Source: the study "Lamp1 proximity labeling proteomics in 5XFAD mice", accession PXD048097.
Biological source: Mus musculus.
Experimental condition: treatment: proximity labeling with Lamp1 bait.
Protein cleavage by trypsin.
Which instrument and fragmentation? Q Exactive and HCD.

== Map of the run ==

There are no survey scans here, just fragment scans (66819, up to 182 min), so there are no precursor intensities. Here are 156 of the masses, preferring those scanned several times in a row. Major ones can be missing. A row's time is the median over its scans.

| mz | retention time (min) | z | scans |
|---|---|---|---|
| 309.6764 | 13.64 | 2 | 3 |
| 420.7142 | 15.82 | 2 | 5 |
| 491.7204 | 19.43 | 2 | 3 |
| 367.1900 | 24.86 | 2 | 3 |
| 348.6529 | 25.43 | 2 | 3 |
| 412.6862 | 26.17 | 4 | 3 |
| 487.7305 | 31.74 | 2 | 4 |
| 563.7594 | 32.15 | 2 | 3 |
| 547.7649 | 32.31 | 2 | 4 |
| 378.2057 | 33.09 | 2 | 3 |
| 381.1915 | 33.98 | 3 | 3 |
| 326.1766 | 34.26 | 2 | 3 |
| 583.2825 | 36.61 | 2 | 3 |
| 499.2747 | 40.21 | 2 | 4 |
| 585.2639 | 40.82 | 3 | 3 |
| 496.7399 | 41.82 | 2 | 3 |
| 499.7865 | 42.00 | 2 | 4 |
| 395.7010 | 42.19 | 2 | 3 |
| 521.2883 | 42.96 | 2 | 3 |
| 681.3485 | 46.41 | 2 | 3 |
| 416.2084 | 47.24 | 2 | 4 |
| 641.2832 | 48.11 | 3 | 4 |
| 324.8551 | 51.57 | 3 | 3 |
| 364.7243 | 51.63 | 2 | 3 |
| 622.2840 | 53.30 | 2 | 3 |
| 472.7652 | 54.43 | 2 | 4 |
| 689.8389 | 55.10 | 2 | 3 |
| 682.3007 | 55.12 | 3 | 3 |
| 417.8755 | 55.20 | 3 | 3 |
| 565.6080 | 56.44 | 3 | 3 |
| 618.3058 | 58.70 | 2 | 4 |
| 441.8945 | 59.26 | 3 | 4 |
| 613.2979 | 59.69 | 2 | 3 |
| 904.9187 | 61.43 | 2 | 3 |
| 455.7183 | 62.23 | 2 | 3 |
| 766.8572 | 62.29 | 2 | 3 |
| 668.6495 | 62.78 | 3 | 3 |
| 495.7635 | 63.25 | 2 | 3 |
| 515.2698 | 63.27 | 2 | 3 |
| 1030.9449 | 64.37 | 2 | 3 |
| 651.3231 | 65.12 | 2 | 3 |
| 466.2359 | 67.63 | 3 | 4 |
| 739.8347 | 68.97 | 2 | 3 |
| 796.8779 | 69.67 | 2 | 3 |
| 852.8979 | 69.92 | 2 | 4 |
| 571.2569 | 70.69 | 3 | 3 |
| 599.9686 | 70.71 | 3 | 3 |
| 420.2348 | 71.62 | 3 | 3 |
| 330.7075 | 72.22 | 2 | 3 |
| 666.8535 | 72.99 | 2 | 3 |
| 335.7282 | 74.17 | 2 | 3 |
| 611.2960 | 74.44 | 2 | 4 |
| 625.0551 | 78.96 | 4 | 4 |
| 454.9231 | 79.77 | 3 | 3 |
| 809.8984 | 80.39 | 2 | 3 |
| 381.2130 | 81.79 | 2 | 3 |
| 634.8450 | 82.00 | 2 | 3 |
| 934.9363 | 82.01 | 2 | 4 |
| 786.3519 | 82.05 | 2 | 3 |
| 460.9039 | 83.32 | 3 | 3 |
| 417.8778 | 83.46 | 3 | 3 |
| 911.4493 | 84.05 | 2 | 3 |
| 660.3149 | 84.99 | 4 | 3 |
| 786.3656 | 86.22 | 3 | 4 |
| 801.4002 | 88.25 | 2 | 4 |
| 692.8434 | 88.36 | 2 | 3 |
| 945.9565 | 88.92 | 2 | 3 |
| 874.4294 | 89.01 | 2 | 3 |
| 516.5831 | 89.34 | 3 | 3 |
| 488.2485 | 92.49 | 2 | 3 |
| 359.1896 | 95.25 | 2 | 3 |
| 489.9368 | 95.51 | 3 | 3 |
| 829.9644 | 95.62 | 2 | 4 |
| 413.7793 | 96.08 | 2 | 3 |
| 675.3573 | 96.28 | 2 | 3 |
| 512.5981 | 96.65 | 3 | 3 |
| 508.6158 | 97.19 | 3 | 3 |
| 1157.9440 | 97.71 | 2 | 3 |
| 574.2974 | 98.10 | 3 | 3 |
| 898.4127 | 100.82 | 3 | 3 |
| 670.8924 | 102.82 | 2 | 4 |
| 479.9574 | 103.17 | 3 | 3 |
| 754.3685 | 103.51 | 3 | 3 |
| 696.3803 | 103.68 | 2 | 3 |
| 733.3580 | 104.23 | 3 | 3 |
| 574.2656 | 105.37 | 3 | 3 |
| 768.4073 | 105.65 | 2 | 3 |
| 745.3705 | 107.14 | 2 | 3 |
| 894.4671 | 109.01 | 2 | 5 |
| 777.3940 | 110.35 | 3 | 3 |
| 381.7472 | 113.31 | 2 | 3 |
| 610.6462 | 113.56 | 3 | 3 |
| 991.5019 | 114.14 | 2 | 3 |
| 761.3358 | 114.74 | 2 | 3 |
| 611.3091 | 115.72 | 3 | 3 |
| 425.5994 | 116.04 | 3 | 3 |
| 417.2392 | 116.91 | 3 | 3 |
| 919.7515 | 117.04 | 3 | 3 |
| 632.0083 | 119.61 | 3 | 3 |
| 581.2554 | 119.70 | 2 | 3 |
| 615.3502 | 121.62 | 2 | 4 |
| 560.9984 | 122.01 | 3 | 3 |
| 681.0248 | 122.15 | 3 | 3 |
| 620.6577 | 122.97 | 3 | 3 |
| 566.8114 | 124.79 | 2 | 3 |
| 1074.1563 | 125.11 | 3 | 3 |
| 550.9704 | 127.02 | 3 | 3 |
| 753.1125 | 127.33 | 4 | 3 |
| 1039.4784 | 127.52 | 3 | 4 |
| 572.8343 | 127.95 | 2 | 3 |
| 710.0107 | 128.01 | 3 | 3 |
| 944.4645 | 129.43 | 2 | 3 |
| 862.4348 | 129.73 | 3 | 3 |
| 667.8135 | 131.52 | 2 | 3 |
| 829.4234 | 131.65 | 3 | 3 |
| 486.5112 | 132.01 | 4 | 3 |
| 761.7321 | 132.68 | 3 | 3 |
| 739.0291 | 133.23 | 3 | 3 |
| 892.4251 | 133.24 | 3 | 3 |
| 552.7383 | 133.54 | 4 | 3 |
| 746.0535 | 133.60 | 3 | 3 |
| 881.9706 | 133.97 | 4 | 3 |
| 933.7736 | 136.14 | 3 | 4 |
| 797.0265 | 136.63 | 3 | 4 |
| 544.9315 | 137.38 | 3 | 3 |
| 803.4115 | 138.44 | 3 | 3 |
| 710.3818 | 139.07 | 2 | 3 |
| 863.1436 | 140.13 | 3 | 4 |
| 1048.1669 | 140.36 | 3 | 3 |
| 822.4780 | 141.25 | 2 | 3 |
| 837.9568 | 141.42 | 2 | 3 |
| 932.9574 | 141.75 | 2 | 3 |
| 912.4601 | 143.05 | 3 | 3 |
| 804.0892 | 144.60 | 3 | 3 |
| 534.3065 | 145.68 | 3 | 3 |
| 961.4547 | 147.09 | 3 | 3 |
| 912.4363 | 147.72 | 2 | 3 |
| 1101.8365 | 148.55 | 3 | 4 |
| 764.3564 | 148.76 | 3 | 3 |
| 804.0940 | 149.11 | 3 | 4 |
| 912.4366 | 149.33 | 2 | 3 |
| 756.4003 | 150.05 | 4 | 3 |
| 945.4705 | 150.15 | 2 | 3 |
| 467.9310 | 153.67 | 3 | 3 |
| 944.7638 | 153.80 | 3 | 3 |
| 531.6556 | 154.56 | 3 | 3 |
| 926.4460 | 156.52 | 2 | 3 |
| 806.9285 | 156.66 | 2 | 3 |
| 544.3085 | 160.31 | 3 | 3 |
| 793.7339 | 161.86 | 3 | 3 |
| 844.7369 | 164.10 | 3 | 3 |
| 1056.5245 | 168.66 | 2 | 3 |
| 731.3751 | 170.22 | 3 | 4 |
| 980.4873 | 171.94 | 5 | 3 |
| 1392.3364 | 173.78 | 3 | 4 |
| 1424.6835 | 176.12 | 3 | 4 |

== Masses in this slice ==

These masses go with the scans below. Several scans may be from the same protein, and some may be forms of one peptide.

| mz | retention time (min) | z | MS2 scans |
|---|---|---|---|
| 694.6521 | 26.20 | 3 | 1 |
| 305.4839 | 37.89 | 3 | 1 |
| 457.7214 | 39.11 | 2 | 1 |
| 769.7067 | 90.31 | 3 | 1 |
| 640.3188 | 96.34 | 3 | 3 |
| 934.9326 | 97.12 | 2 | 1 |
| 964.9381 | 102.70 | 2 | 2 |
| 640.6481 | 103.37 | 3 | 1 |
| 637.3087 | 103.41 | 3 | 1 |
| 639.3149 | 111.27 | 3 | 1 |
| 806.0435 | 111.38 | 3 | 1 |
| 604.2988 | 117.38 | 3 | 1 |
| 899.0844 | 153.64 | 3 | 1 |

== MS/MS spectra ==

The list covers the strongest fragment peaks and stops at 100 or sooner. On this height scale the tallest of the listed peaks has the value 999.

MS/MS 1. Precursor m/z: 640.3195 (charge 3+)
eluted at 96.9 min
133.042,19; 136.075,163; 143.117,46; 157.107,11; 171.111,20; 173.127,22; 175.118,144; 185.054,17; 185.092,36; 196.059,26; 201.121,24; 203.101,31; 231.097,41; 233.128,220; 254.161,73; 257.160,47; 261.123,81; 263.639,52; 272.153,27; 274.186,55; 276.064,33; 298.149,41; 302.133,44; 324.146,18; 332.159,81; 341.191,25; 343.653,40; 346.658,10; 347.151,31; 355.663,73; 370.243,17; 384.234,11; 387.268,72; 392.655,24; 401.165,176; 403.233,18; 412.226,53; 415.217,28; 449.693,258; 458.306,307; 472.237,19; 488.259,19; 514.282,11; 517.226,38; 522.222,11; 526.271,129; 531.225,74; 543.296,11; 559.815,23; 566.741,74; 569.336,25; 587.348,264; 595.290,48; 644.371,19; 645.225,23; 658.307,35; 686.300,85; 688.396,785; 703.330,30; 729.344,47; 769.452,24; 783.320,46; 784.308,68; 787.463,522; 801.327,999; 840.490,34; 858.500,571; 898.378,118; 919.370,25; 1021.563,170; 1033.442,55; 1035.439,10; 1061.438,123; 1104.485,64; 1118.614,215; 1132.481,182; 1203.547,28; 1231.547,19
Annotation: 175.118 = y(1); 274.186 = y(2); 387.268 = y(3); 458.306 = y(4); 587.348 = y(5); 688.396 = y(6); 787.463 = y(7); 858.500 = y(8); 1021.563 = y(9); 1118.614 = y(10); 559.815 = y(10)^2; 254.161 = b(2); 341.191 = b(3); 412.226 = b(4); 526.271 = b(5); 263.639 = b(5)^2; 686.300 = b(6); 343.653 = b(6)^2; 801.327 = b(7); 401.165 = b(7)^2; 898.378 = b(8); 449.693 = b(8)^2; 1061.438 = b(9); 531.225 = b(9)^2; 1132.481 = b(10); 566.741 = b(10)^2; 1231.547 = b(11); 157.107 = y(1)-18; 257.160 = y(2)-17; 370.243 = y(3)-17; 569.336 = y(5)-18; 769.452 = y(7)-18; 840.490 = y(8)-18; 783.320 = b(7)-18; 784.308 = b(7)-17; 392.655 = b(7)-17^2; 522.222 = b(9)-18^2; 384.234 = a(4); 658.307 = a(6); 1033.442 = a(9); 1104.485 = a(10); 1203.547 = a(11); 143.117 = int(AV-28); 171.111 = int(AV); 173.127 = int(VT-28); 185.092 = int(PS); 201.121 = int(VT); 203.101 = int(TE-28); 231.097 = int(TE); 233.128 = int(PY-28); 261.123 = int(PY); 276.064 = int(C(+57.02)D); 302.133 = int(TEA); 332.159 = int(PYA); 415.217 = int(TEAI); 645.225 = int(PSANC(+57.02)D); 133.042 = imm C(cam); 136.075 = imm Y
Candidate peptides:
1) RPSANC(+57.02)DPYAVTEAIVR: confident
Source protein: Glutamine synthetase (Glul, P15105)

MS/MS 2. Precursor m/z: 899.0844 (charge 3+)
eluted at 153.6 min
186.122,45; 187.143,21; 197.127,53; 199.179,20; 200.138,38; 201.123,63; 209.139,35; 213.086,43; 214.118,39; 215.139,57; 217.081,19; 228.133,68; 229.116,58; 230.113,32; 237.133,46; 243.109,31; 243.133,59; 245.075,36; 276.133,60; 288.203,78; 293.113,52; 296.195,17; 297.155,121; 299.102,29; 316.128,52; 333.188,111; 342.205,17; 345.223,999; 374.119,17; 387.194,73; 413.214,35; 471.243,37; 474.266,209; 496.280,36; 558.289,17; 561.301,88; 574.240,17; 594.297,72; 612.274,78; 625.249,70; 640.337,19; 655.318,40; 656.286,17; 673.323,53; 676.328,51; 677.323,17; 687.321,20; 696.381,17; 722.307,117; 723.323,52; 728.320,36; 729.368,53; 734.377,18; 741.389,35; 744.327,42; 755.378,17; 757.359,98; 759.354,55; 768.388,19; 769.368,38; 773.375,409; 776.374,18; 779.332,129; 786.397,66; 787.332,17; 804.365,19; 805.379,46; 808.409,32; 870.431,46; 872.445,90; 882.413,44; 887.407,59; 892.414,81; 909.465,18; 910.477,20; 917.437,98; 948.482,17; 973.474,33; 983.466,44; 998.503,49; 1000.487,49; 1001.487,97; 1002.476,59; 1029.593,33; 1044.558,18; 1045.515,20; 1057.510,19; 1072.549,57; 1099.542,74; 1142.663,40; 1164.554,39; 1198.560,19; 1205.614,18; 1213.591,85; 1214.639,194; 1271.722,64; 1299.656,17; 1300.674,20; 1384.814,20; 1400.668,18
Annotation: 288.203 = y(2); 345.223 = y(3); 474.266 = y(4); 625.249 = y(5); 722.307 = y(6); 779.332 = y(7); 892.414 = y(8); 215.139 = b(2); 558.289 = b(6); 687.321 = b(7); 786.397 = b(8); 917.437 = b(9); 1213.591 = b(12); 1002.476 = y(9)-18; 197.127 = b(2)-18; 768.388 = b(8)-18; 769.368 = b(8)-17; 187.143 = a(2); 297.155 = int(PAQ); 612.274 = int(PAQWE)
Candidate peptides:
1) ITGTNAEVMPAQWEFQIGPC(+47.98)EGIR: fairly confident
Source protein: Glutamine synthetase (Glul, P15105)

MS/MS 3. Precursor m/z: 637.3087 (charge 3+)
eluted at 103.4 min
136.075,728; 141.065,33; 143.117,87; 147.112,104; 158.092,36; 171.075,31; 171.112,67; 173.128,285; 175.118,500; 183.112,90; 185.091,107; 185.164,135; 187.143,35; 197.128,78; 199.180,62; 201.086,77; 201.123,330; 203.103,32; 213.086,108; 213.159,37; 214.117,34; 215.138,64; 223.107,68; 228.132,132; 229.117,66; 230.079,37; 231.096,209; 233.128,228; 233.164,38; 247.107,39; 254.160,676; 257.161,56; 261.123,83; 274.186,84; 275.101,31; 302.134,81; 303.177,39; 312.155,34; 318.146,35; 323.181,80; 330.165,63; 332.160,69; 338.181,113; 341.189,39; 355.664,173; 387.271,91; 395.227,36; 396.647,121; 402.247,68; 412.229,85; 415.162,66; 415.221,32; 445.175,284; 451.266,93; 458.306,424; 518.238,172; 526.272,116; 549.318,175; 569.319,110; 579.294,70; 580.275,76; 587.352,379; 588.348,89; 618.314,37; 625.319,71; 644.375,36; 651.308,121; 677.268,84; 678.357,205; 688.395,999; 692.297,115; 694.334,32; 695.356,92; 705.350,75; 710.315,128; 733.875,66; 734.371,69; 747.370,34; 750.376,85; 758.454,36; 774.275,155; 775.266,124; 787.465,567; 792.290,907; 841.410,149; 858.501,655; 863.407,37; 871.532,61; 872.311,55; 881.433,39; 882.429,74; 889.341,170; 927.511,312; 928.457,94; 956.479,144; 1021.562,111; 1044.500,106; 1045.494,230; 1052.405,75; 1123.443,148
Compared with scan 1, the neutral mass is about 9.03 Da lighter. Recurring here: that scan's y(2), y(3), y(4), y(5), y(6), y(7), y(8) and y(9). Shifted by that mass, divided by the ion's charge: scan 1's b(6) to 677.268, b(7) to 792.290, b(7)^2 to 396.647, b(8) to 889.341, b(8)^2 to 445.175.
Annotation: 175.118 = y(1); 274.186 = y(2); 387.271 = y(3); 458.306 = y(4); 587.352 = y(5); 688.395 = y(6); 787.465 = y(7); 858.501 = y(8); 1021.562 = y(9); 254.160 = b(2); 341.189 = b(3); 412.229 = b(4); 526.272 = b(5); 677.268 = b(6); 792.290 = b(7); 396.647 = b(7)^2; 889.341 = b(8); 445.175 = b(8)^2; 1052.405 = b(9); 1123.443 = b(10); 158.092 = y(1)-17; 257.161 = y(2)-17; 323.181 = b(3)-18; 774.275 = b(7)-18; 775.266 = b(7)-17; 872.311 = b(8)-17; 143.117 = int(AV-28); 171.112 = int(AV); 173.128 = int(VT-28); 183.112 = int(VT-18); 185.091 = int(PS); 185.164 = int(IV-28); 201.086 = int(EA); 201.123 = int(VT); 203.103 = int(TE-28); 213.086 = int(DP); 213.159 = int(IV); 231.096 = int(TE); 233.128 = int(PY-28); 261.123 = int(PY); 302.134 = int(TEA); 312.155 = int(VTE-18); 330.165 = int(VTE); 332.160 = int(PYA); 136.075 = imm Y
Candidate peptides:
1) RPSANC(+47.98)DPYAVTEAIVR: fairly confident
Source protein: Glutamine synthetase (Glul, P15105)

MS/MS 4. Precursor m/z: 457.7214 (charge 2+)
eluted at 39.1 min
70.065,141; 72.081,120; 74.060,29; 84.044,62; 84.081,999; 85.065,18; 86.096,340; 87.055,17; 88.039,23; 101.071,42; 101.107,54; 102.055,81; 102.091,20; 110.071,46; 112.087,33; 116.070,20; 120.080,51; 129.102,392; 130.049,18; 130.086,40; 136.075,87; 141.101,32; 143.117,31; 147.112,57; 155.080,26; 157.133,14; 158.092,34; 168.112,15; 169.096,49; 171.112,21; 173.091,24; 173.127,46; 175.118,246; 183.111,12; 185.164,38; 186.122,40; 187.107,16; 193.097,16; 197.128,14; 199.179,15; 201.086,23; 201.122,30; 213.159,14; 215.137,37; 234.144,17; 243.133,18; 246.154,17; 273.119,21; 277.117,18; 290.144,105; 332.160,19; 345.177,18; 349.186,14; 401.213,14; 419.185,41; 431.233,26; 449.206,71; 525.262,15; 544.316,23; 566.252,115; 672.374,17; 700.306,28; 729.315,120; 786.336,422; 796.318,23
Annotation: 175.118 = y(1); 290.144 = y(2); 419.185 = y(3); 566.252 = y(4); 729.315 = y(5); 786.336 = y(6); 186.122 = b(2); 349.186 = b(3); 158.092 = y(1)-17; 273.119 = y(2)-17; 168.112 = b(2)-18; 169.096 = b(2)-17; 332.160 = b(3)-17; 101.107 = a(1); 449.206 = parent-17^2; 84.044 = imm E-18; 84.081 = imm K-17; 88.039 = imm D; 102.055 = imm E; 112.087 = imm R-17; 120.080 = imm F; 136.075 = imm Y
Candidate peptides:
1) KGYFEDR: confident
Source protein: Glutamine synthetase (Glul, P15105)

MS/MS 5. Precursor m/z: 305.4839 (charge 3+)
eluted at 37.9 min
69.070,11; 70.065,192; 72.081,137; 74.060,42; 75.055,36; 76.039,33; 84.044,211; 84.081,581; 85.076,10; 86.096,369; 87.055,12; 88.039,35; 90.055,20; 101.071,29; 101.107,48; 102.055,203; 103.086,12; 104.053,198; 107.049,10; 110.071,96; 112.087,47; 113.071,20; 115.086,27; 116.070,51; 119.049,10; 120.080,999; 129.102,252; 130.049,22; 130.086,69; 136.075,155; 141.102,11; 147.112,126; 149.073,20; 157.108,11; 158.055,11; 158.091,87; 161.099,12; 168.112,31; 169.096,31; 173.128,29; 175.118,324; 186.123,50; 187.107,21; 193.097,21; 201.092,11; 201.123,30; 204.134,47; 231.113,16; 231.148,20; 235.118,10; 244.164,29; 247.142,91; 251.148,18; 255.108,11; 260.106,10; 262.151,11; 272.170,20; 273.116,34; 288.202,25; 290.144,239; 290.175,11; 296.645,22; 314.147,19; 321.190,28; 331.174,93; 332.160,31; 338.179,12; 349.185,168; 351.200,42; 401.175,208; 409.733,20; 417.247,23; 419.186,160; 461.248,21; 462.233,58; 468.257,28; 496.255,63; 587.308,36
Same neutral mass as scan 4, at another charge. Recurring here: scan 4's b(2), b(3), y(1), y(2) and y(3).
Annotation: 175.118 = y(1); 290.144 = y(2); 419.186 = y(3); 186.123 = b(2); 349.185 = b(3); 496.255 = b(4); 157.108 = y(1)-18; 158.091 = y(1)-17; 273.116 = y(2)-17; 401.175 = y(3)-18; 201.092 = y(3)-18^2; 168.112 = b(2)-18; 169.096 = b(2)-17; 331.174 = b(3)-18; 332.160 = b(3)-17; 101.107 = a(1); 321.190 = a(3); 468.257 = a(4); 84.044 = imm E-18; 84.081 = imm K-17; 88.039 = imm D; 102.055 = imm E; 112.087 = imm R-17; 120.080 = imm F; 136.075 = imm Y
Candidate peptides:
1) KGYFEDR: confident
Source protein: Glutamine synthetase (Glul, P15105)

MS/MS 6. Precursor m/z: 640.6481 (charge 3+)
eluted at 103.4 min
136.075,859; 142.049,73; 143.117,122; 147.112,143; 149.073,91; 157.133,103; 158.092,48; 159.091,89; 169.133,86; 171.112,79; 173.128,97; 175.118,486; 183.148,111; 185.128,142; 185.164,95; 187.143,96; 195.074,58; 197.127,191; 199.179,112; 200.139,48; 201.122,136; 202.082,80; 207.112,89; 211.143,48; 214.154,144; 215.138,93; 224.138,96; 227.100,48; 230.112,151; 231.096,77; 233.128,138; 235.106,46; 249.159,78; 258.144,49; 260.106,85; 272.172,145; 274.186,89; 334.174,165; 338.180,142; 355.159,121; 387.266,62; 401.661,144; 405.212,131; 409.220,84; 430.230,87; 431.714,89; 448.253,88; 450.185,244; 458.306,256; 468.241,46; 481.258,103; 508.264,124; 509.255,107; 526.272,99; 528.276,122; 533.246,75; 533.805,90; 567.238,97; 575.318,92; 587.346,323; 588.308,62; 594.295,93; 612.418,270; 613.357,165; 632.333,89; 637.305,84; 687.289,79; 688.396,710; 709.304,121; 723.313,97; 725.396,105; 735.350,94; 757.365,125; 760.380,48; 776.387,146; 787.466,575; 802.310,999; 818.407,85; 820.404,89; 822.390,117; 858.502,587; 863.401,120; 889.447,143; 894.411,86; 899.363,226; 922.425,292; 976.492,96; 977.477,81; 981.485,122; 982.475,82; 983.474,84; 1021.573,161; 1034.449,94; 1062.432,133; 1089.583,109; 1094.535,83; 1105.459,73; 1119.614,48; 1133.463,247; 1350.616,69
Against scan 1, this peptide measures about 0.99 Da heavier. The peaks in common include that scan's y(2), y(3), y(4), y(5), y(6), y(7), y(8) and y(9). Shifted by that mass, divided by the ion's charge: scan 1's b(6) to 687.289, b(7) to 802.310, b(7)^2 to 401.661, b(8) to 899.363, b(8)^2 to 450.185.
Annotation: 175.118 = y(1); 274.186 = y(2); 387.266 = y(3); 458.306 = y(4); 587.346 = y(5); 688.396 = y(6); 787.466 = y(7); 858.502 = y(8); 1021.573 = y(9); 687.289 = b(6); 802.310 = b(7); 401.661 = b(7)^2; 899.363 = b(8); 450.185 = b(8)^2; 1062.432 = b(9); 1133.463 = b(10); 567.238 = b(10)^2; 158.092 = y(1)-17; 143.117 = int(AV-28); 157.133 = int(AI-28); 171.112 = int(AV); 173.128 = int(VT-28); 185.128 = int(AI); 201.122 = int(VT); 207.112 = int(YA-28); 231.096 = int(TE); 235.106 = int(YA); 334.174 = int(YAV); 136.075 = imm Y
Candidate peptides:
1) RPSAN(+0.98)C(+57.02)DPYAVTEAIVR: fairly confident
Source protein: Glutamine synthetase (Glul, P15105)

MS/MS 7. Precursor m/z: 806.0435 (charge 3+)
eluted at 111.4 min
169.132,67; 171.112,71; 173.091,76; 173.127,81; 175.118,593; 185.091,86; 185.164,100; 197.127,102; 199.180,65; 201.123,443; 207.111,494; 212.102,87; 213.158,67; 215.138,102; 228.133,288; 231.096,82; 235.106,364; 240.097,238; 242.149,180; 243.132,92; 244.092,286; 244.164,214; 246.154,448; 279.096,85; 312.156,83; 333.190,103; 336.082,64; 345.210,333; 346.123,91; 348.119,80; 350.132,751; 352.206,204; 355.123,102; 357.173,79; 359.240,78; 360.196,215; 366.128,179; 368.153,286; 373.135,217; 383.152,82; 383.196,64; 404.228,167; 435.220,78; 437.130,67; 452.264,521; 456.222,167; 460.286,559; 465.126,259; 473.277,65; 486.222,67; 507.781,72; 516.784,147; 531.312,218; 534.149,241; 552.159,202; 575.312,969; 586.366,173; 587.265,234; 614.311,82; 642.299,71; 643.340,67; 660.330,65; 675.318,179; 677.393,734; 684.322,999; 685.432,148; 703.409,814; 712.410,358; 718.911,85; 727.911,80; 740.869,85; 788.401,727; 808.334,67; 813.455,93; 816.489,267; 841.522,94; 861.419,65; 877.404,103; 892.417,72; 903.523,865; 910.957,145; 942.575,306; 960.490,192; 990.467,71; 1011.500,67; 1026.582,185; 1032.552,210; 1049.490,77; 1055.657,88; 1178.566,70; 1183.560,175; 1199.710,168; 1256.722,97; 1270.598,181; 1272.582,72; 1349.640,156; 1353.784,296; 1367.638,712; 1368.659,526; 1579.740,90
Annotation: 175.118 = y(1); 246.154 = y(2); 359.240 = y(3); 460.286 = y(4); 575.312 = y(5); 703.409 = y(6); 352.206 = y(6)^2; 816.489 = y(7); 903.523 = y(8); 452.264 = y(8)^2; 1032.552 = y(9); 516.784 = y(9)^2; 1183.560 = y(10); 1270.598 = y(11); 1367.638 = y(12); 684.322 = y(12)^2; 740.869 = y(13)^2; 235.106 = b(2); 350.132 = b(3); 808.334 = b(7); 507.781 = y(9)-18^2; 1349.640 = y(12)-18; 675.318 = y(12)-18^2; 207.111 = a(2); 173.127 = int(SL-28); 185.091 = int(PS); 197.127 = int(LT-18); 201.123 = int(SL); 215.138 = int(LT); 231.096 = int(TE); 242.149 = int(QL); 244.092 = int(DQ); 336.082 = int(PSC(+47.98)); 346.123 = int(TED); 355.123 = int(EDQ-18); 357.173 = int(DQL); 373.135 = int(EDQ); 465.126 = int(PSC(+47.98)E); 552.159 = int(PSC(+47.98)ES)
Candidate peptides:
1) YADLTEDQLPSC(+47.98)ESLKDTIAR: fairly confident
Source protein: Phosphoglycerate mutase 1 (Pgam1, Q9DBJ1)

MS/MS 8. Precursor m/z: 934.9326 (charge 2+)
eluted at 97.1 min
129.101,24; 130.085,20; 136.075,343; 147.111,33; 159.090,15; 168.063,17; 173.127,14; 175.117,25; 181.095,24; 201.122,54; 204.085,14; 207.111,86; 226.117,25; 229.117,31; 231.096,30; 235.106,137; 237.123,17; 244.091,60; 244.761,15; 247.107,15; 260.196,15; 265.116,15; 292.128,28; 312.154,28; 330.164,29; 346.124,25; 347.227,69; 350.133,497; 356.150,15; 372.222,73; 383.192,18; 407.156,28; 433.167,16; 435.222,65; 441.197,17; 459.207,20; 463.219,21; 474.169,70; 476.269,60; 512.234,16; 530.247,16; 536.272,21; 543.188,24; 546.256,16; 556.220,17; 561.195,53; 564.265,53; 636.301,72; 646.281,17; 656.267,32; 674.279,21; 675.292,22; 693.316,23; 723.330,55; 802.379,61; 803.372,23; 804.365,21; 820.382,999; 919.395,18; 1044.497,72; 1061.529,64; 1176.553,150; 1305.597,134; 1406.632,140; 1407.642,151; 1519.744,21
Compared with scan 7, the neutral mass is about 547.26 Da lighter. The peaks in common include that scan's b(2) and b(3). Moved by the same mass: that scan's y(10) to 636.301 (y(5) here), y(11) to 723.330 (y(6) here), y(12) to 820.382 (y(7) here).
Annotation: 147.111 = y(1); 260.196 = y(2); 347.227 = y(3); 476.269 = y(4); 636.301 = y(5); 723.330 = y(6); 820.382 = y(7); 1061.529 = y(9); 1176.553 = y(10); 1305.597 = y(11); 1406.632 = y(12); 1519.744 = y(13); 235.106 = b(2); 350.133 = b(3); 463.219 = b(4); 564.265 = b(5); 693.316 = b(6); 129.101 = y(1)-18; 130.085 = y(1)-17; 802.379 = y(7)-18; 803.372 = y(7)-17; 1044.497 = y(9)-17; 546.256 = b(5)-18; 675.292 = b(6)-18; 207.111 = a(2); 435.222 = a(4); 536.272 = a(5); 173.127 = int(SL-28); 201.122 = int(SL); 229.117 = int(DL); 231.096 = int(TE); 244.091 = int(DQ); 312.154 = int(DLT-18); 330.164 = int(DLT); 346.124 = int(TED); 459.207 = int(DLTE); 561.195 = int(PSC(+57.02)ES); 674.279 = int(PSC(+57.02)ESL); 136.075 = imm Y; 1407.642 = y(12)+i
Candidate peptides:
1) YADLTEDQLPSC(+57.02)ESLK: confident
Source protein: Phosphoglycerate mutase 1 (Pgam1, Q9DBJ1)

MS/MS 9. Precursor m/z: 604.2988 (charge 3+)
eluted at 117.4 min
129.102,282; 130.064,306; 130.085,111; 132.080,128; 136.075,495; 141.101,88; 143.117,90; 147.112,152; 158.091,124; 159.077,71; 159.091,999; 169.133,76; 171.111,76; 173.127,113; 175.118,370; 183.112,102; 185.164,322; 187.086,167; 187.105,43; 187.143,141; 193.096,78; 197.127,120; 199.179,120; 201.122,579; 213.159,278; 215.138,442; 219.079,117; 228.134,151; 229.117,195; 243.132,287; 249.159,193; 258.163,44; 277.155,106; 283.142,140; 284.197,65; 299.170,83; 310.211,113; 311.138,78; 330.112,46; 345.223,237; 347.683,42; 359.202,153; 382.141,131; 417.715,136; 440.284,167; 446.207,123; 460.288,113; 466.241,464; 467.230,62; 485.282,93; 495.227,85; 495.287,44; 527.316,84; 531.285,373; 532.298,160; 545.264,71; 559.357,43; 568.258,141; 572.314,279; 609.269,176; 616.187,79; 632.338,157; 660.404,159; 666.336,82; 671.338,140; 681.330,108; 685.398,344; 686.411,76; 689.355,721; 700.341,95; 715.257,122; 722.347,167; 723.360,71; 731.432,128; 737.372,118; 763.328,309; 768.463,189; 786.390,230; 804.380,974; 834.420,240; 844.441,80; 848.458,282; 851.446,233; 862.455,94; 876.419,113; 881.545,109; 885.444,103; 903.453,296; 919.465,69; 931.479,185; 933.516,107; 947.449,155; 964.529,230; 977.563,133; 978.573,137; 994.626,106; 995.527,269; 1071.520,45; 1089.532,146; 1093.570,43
Annotation: 175.118 = y(1); 345.223 = y(3); 531.285 = y(5); 632.338 = y(6); 689.355 = y(7); 804.380 = y(8); 903.453 = y(9); 1089.532 = y(10); 545.264 = y(10)^2; 228.134 = b(2); 299.170 = b(3); 446.207 = b(4); 609.269 = b(5); 722.347 = b(6); 158.091 = y(1)-17; 671.338 = y(7)-18; 885.444 = y(9)-18; 1071.520 = y(10)-18; 382.141 = int(AM(+15.99)Y); 495.227 = int(AM(+15.99)YI); 136.075 = imm Y; 159.091 = imm W
Candidate peptides:
1) VQAM(+15.99)YIWVDGTGEGLR: confident
Source protein: Glutamine synthetase (Glul, P15105)

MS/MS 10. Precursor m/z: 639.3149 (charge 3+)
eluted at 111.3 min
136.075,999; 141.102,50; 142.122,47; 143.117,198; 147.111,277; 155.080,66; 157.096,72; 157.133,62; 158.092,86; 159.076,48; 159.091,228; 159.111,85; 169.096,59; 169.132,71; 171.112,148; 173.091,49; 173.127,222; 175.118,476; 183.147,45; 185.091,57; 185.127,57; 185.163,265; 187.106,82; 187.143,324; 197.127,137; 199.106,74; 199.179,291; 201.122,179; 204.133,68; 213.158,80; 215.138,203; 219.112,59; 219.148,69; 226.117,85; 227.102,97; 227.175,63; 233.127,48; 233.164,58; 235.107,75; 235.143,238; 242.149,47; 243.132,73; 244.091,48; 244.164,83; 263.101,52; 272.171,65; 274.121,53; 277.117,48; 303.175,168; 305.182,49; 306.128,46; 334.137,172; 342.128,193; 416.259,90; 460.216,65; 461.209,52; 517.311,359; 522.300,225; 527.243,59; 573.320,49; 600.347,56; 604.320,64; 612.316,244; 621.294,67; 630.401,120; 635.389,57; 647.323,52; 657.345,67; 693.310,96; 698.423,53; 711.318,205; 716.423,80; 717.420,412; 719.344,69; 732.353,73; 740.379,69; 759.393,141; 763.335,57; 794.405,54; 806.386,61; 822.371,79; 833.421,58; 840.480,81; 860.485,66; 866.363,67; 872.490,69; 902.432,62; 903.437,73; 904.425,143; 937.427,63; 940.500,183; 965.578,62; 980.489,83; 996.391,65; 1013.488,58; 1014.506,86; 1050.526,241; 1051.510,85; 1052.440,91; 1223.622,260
Annotation: 175.118 = y(1); 303.175 = y(3); 416.259 = y(4); 517.311 = y(5); 630.401 = y(6); 717.420 = y(7); 794.405 = y(15)^2; 711.318 = b(7); 937.427 = b(9); 1052.440 = b(10); 158.092 = y(1)-17; 693.310 = b(7)-18; 242.149 = int(LGA); 342.128 = int(PED); 159.091 = imm W
Candidate peptides:
1) WAAHGTSPEDFSLTLGAR: confident
Source protein: Pleckstrin homology-like domain family B member 1 (Phldb1, Q6PDH0)

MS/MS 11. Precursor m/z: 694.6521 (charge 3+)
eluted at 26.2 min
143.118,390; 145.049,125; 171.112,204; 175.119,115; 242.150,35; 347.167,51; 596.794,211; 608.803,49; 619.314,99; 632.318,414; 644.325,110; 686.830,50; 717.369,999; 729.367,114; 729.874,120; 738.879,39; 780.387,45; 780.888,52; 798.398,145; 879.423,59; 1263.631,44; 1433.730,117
Annotation: none
Candidate peptides: unassigned

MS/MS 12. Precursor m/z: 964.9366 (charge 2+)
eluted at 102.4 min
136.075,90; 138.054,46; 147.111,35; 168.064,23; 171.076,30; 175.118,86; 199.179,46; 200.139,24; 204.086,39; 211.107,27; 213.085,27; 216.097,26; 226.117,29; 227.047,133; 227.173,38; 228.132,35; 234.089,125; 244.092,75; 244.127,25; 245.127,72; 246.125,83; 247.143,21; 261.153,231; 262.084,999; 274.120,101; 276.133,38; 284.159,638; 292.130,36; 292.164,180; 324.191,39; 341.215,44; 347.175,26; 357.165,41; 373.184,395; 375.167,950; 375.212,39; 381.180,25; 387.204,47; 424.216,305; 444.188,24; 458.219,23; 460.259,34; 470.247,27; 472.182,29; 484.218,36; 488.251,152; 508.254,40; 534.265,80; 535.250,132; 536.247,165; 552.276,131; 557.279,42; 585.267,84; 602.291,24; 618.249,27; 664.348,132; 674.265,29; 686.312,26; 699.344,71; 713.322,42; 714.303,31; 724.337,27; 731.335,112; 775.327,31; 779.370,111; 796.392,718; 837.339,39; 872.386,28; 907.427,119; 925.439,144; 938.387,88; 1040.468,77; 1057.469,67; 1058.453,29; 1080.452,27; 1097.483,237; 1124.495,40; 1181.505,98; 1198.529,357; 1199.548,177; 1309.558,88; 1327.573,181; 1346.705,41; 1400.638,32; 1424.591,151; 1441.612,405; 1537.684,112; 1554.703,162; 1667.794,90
Annotation: 261.153 = y(2); 424.216 = y(3); 552.276 = y(4); 699.344 = y(5); 796.392 = y(6); 925.439 = y(7); 1040.468 = y(8); 1097.483 = y(9); 1198.529 = y(10); 1327.573 = y(11); 1441.612 = y(12); 1554.703 = y(13); 1667.794 = y(14); 262.084 = b(2); 375.167 = b(3); 488.251 = b(4); 602.291 = b(5); 731.335 = b(6); 244.127 = y(2)-17; 534.265 = y(4)-18; 535.250 = y(4)-17; 779.370 = y(6)-17; 907.427 = y(7)-18; 1080.452 = y(9)-17; 1181.505 = y(10)-17; 1309.558 = y(11)-18; 1424.591 = y(12)-17; 1537.684 = y(13)-17; 470.247 = b(4)-18; 585.267 = b(5)-17; 713.322 = b(6)-18; 714.303 = b(6)-17; 872.386 = b(8)-17; 234.089 = a(2); 347.175 = a(3); 460.259 = a(4); 199.179 = int(LL-28); 200.139 = int(LN-28); 216.097 = int(NE-28); 227.173 = int(LL); 228.132 = int(LN); 244.092 = int(NE); 245.127 = int(PF); 246.125 = int(C(+57.02)L-28); 274.120 = int(C(+57.02)L); 276.133 = int(FQ); 292.130 = int(QY); 292.164 = int(YK); 341.215 = int(LLN); 373.184 = int(PFQ); 387.204 = int(C(+57.02)LL); 458.219 = int(LNET); 536.247 = int(PFQY); 136.075 = imm Y
Candidate peptides:
1) TC(+57.02)LLNETGDEPFQYKN: confident
Source protein: Glutamine synthetase (Glul, P15105)

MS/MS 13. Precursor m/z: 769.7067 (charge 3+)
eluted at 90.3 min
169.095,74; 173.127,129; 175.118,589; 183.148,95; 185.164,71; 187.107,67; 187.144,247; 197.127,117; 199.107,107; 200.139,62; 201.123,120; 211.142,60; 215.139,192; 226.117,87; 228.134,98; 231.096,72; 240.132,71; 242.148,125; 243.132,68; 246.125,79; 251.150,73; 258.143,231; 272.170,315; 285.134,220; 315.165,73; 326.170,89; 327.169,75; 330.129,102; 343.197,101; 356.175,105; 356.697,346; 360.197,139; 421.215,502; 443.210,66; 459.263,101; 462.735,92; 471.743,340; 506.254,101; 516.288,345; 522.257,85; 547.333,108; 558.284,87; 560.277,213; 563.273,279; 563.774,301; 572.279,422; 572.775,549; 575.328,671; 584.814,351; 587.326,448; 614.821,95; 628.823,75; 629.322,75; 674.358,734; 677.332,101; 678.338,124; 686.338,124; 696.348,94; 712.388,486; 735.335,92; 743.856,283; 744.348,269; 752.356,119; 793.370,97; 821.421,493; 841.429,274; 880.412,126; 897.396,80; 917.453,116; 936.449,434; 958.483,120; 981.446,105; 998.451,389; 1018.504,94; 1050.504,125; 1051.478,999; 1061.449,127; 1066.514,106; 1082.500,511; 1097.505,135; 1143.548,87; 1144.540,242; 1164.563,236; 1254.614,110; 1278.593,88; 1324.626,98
Annotation: 175.118 = y(1); 360.197 = y(3); 459.263 = y(4); 516.288 = y(5); 587.326 = y(6); 674.358 = y(7); 821.421 = y(8); 936.449 = y(9); 1051.478 = y(10); 1164.563 = y(11); 1278.593 = y(12); 575.328 = b(5); 712.388 = b(6); 356.697 = b(6)^2; 841.429 = b(7); 421.215 = b(7)^2; 471.743 = b(8)^2; 1143.548 = b(10); 572.279 = b(10)^2; 628.823 = b(11)^2; 686.338 = b(12)^2; 743.856 = b(13)^2; 462.735 = b(8)-18^2; 506.254 = b(9)-18^2; 563.273 = b(10)-18^2; 563.774 = b(10)-17^2; 677.332 = b(12)-18^2; 735.335 = b(13)-17^2; 547.333 = a(5); 187.144 = int(LT-28); 197.127 = int(LT-18); 200.139 = int(NI-28); 215.139 = int(LT); 228.134 = int(NI); 231.096 = int(ET); 285.134 = int(FH); 315.165 = int(SNI); 572.775 = b(10)^2+i; 629.322 = b(11)^2+i
Candidate peptides:
1) RLTGFHETSNIN(+0.98)DFSAGVANR: confident
Source protein: Glutamine synthetase (Glul, P15105)

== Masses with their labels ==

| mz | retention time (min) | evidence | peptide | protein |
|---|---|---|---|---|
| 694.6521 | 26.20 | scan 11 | unassigned | - |
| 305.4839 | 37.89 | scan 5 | KGYFEDR | Glul |
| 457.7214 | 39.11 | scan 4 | KGYFEDR | Glul |
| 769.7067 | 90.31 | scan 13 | RLTGFHETSNIN(+0.98)DFSAGVANR | Glul |
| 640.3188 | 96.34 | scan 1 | RPSANC(+57.02)DPYAVTEAIVR | Glul |
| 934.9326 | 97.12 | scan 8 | YADLTEDQLPSC(+57.02)ESLK | Pgam1 |
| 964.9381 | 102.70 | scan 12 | TC(+57.02)LLNETGDEPFQYKN | Glul |
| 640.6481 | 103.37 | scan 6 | RPSAN(+0.98)C(+57.02)DPYAVTEAIVR | Glul |
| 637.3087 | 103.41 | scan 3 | RPSANC(+47.98)DPYAVTEAIVR | Glul |
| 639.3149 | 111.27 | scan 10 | WAAHGTSPEDFSLTLGAR | Phldb1 |
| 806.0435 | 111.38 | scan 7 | YADLTEDQLPSC(+47.98)ESLKDTIAR | Pgam1 |
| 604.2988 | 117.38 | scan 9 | VQAM(+15.99)YIWVDGTGEGLR | Glul |
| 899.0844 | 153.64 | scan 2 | ITGTNAEVMPAQWEFQIGPC(+47.98)EGIR | Glul |

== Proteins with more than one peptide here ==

- Scans 1, 2, 3, 4, 5, 6, 9, 12 and 13: 6 peptides of Glutamine synthetase (Glul, P15105). These scans cover residues 26-41, 190-213, 299-319 and 334-373 of its 373 residues.
- Scans 7 and 8: 2 peptides of Phosphoglycerate mutase 1 (Pgam1, Q9DBJ1). These scans cover residues 142-162 of its 254 residues.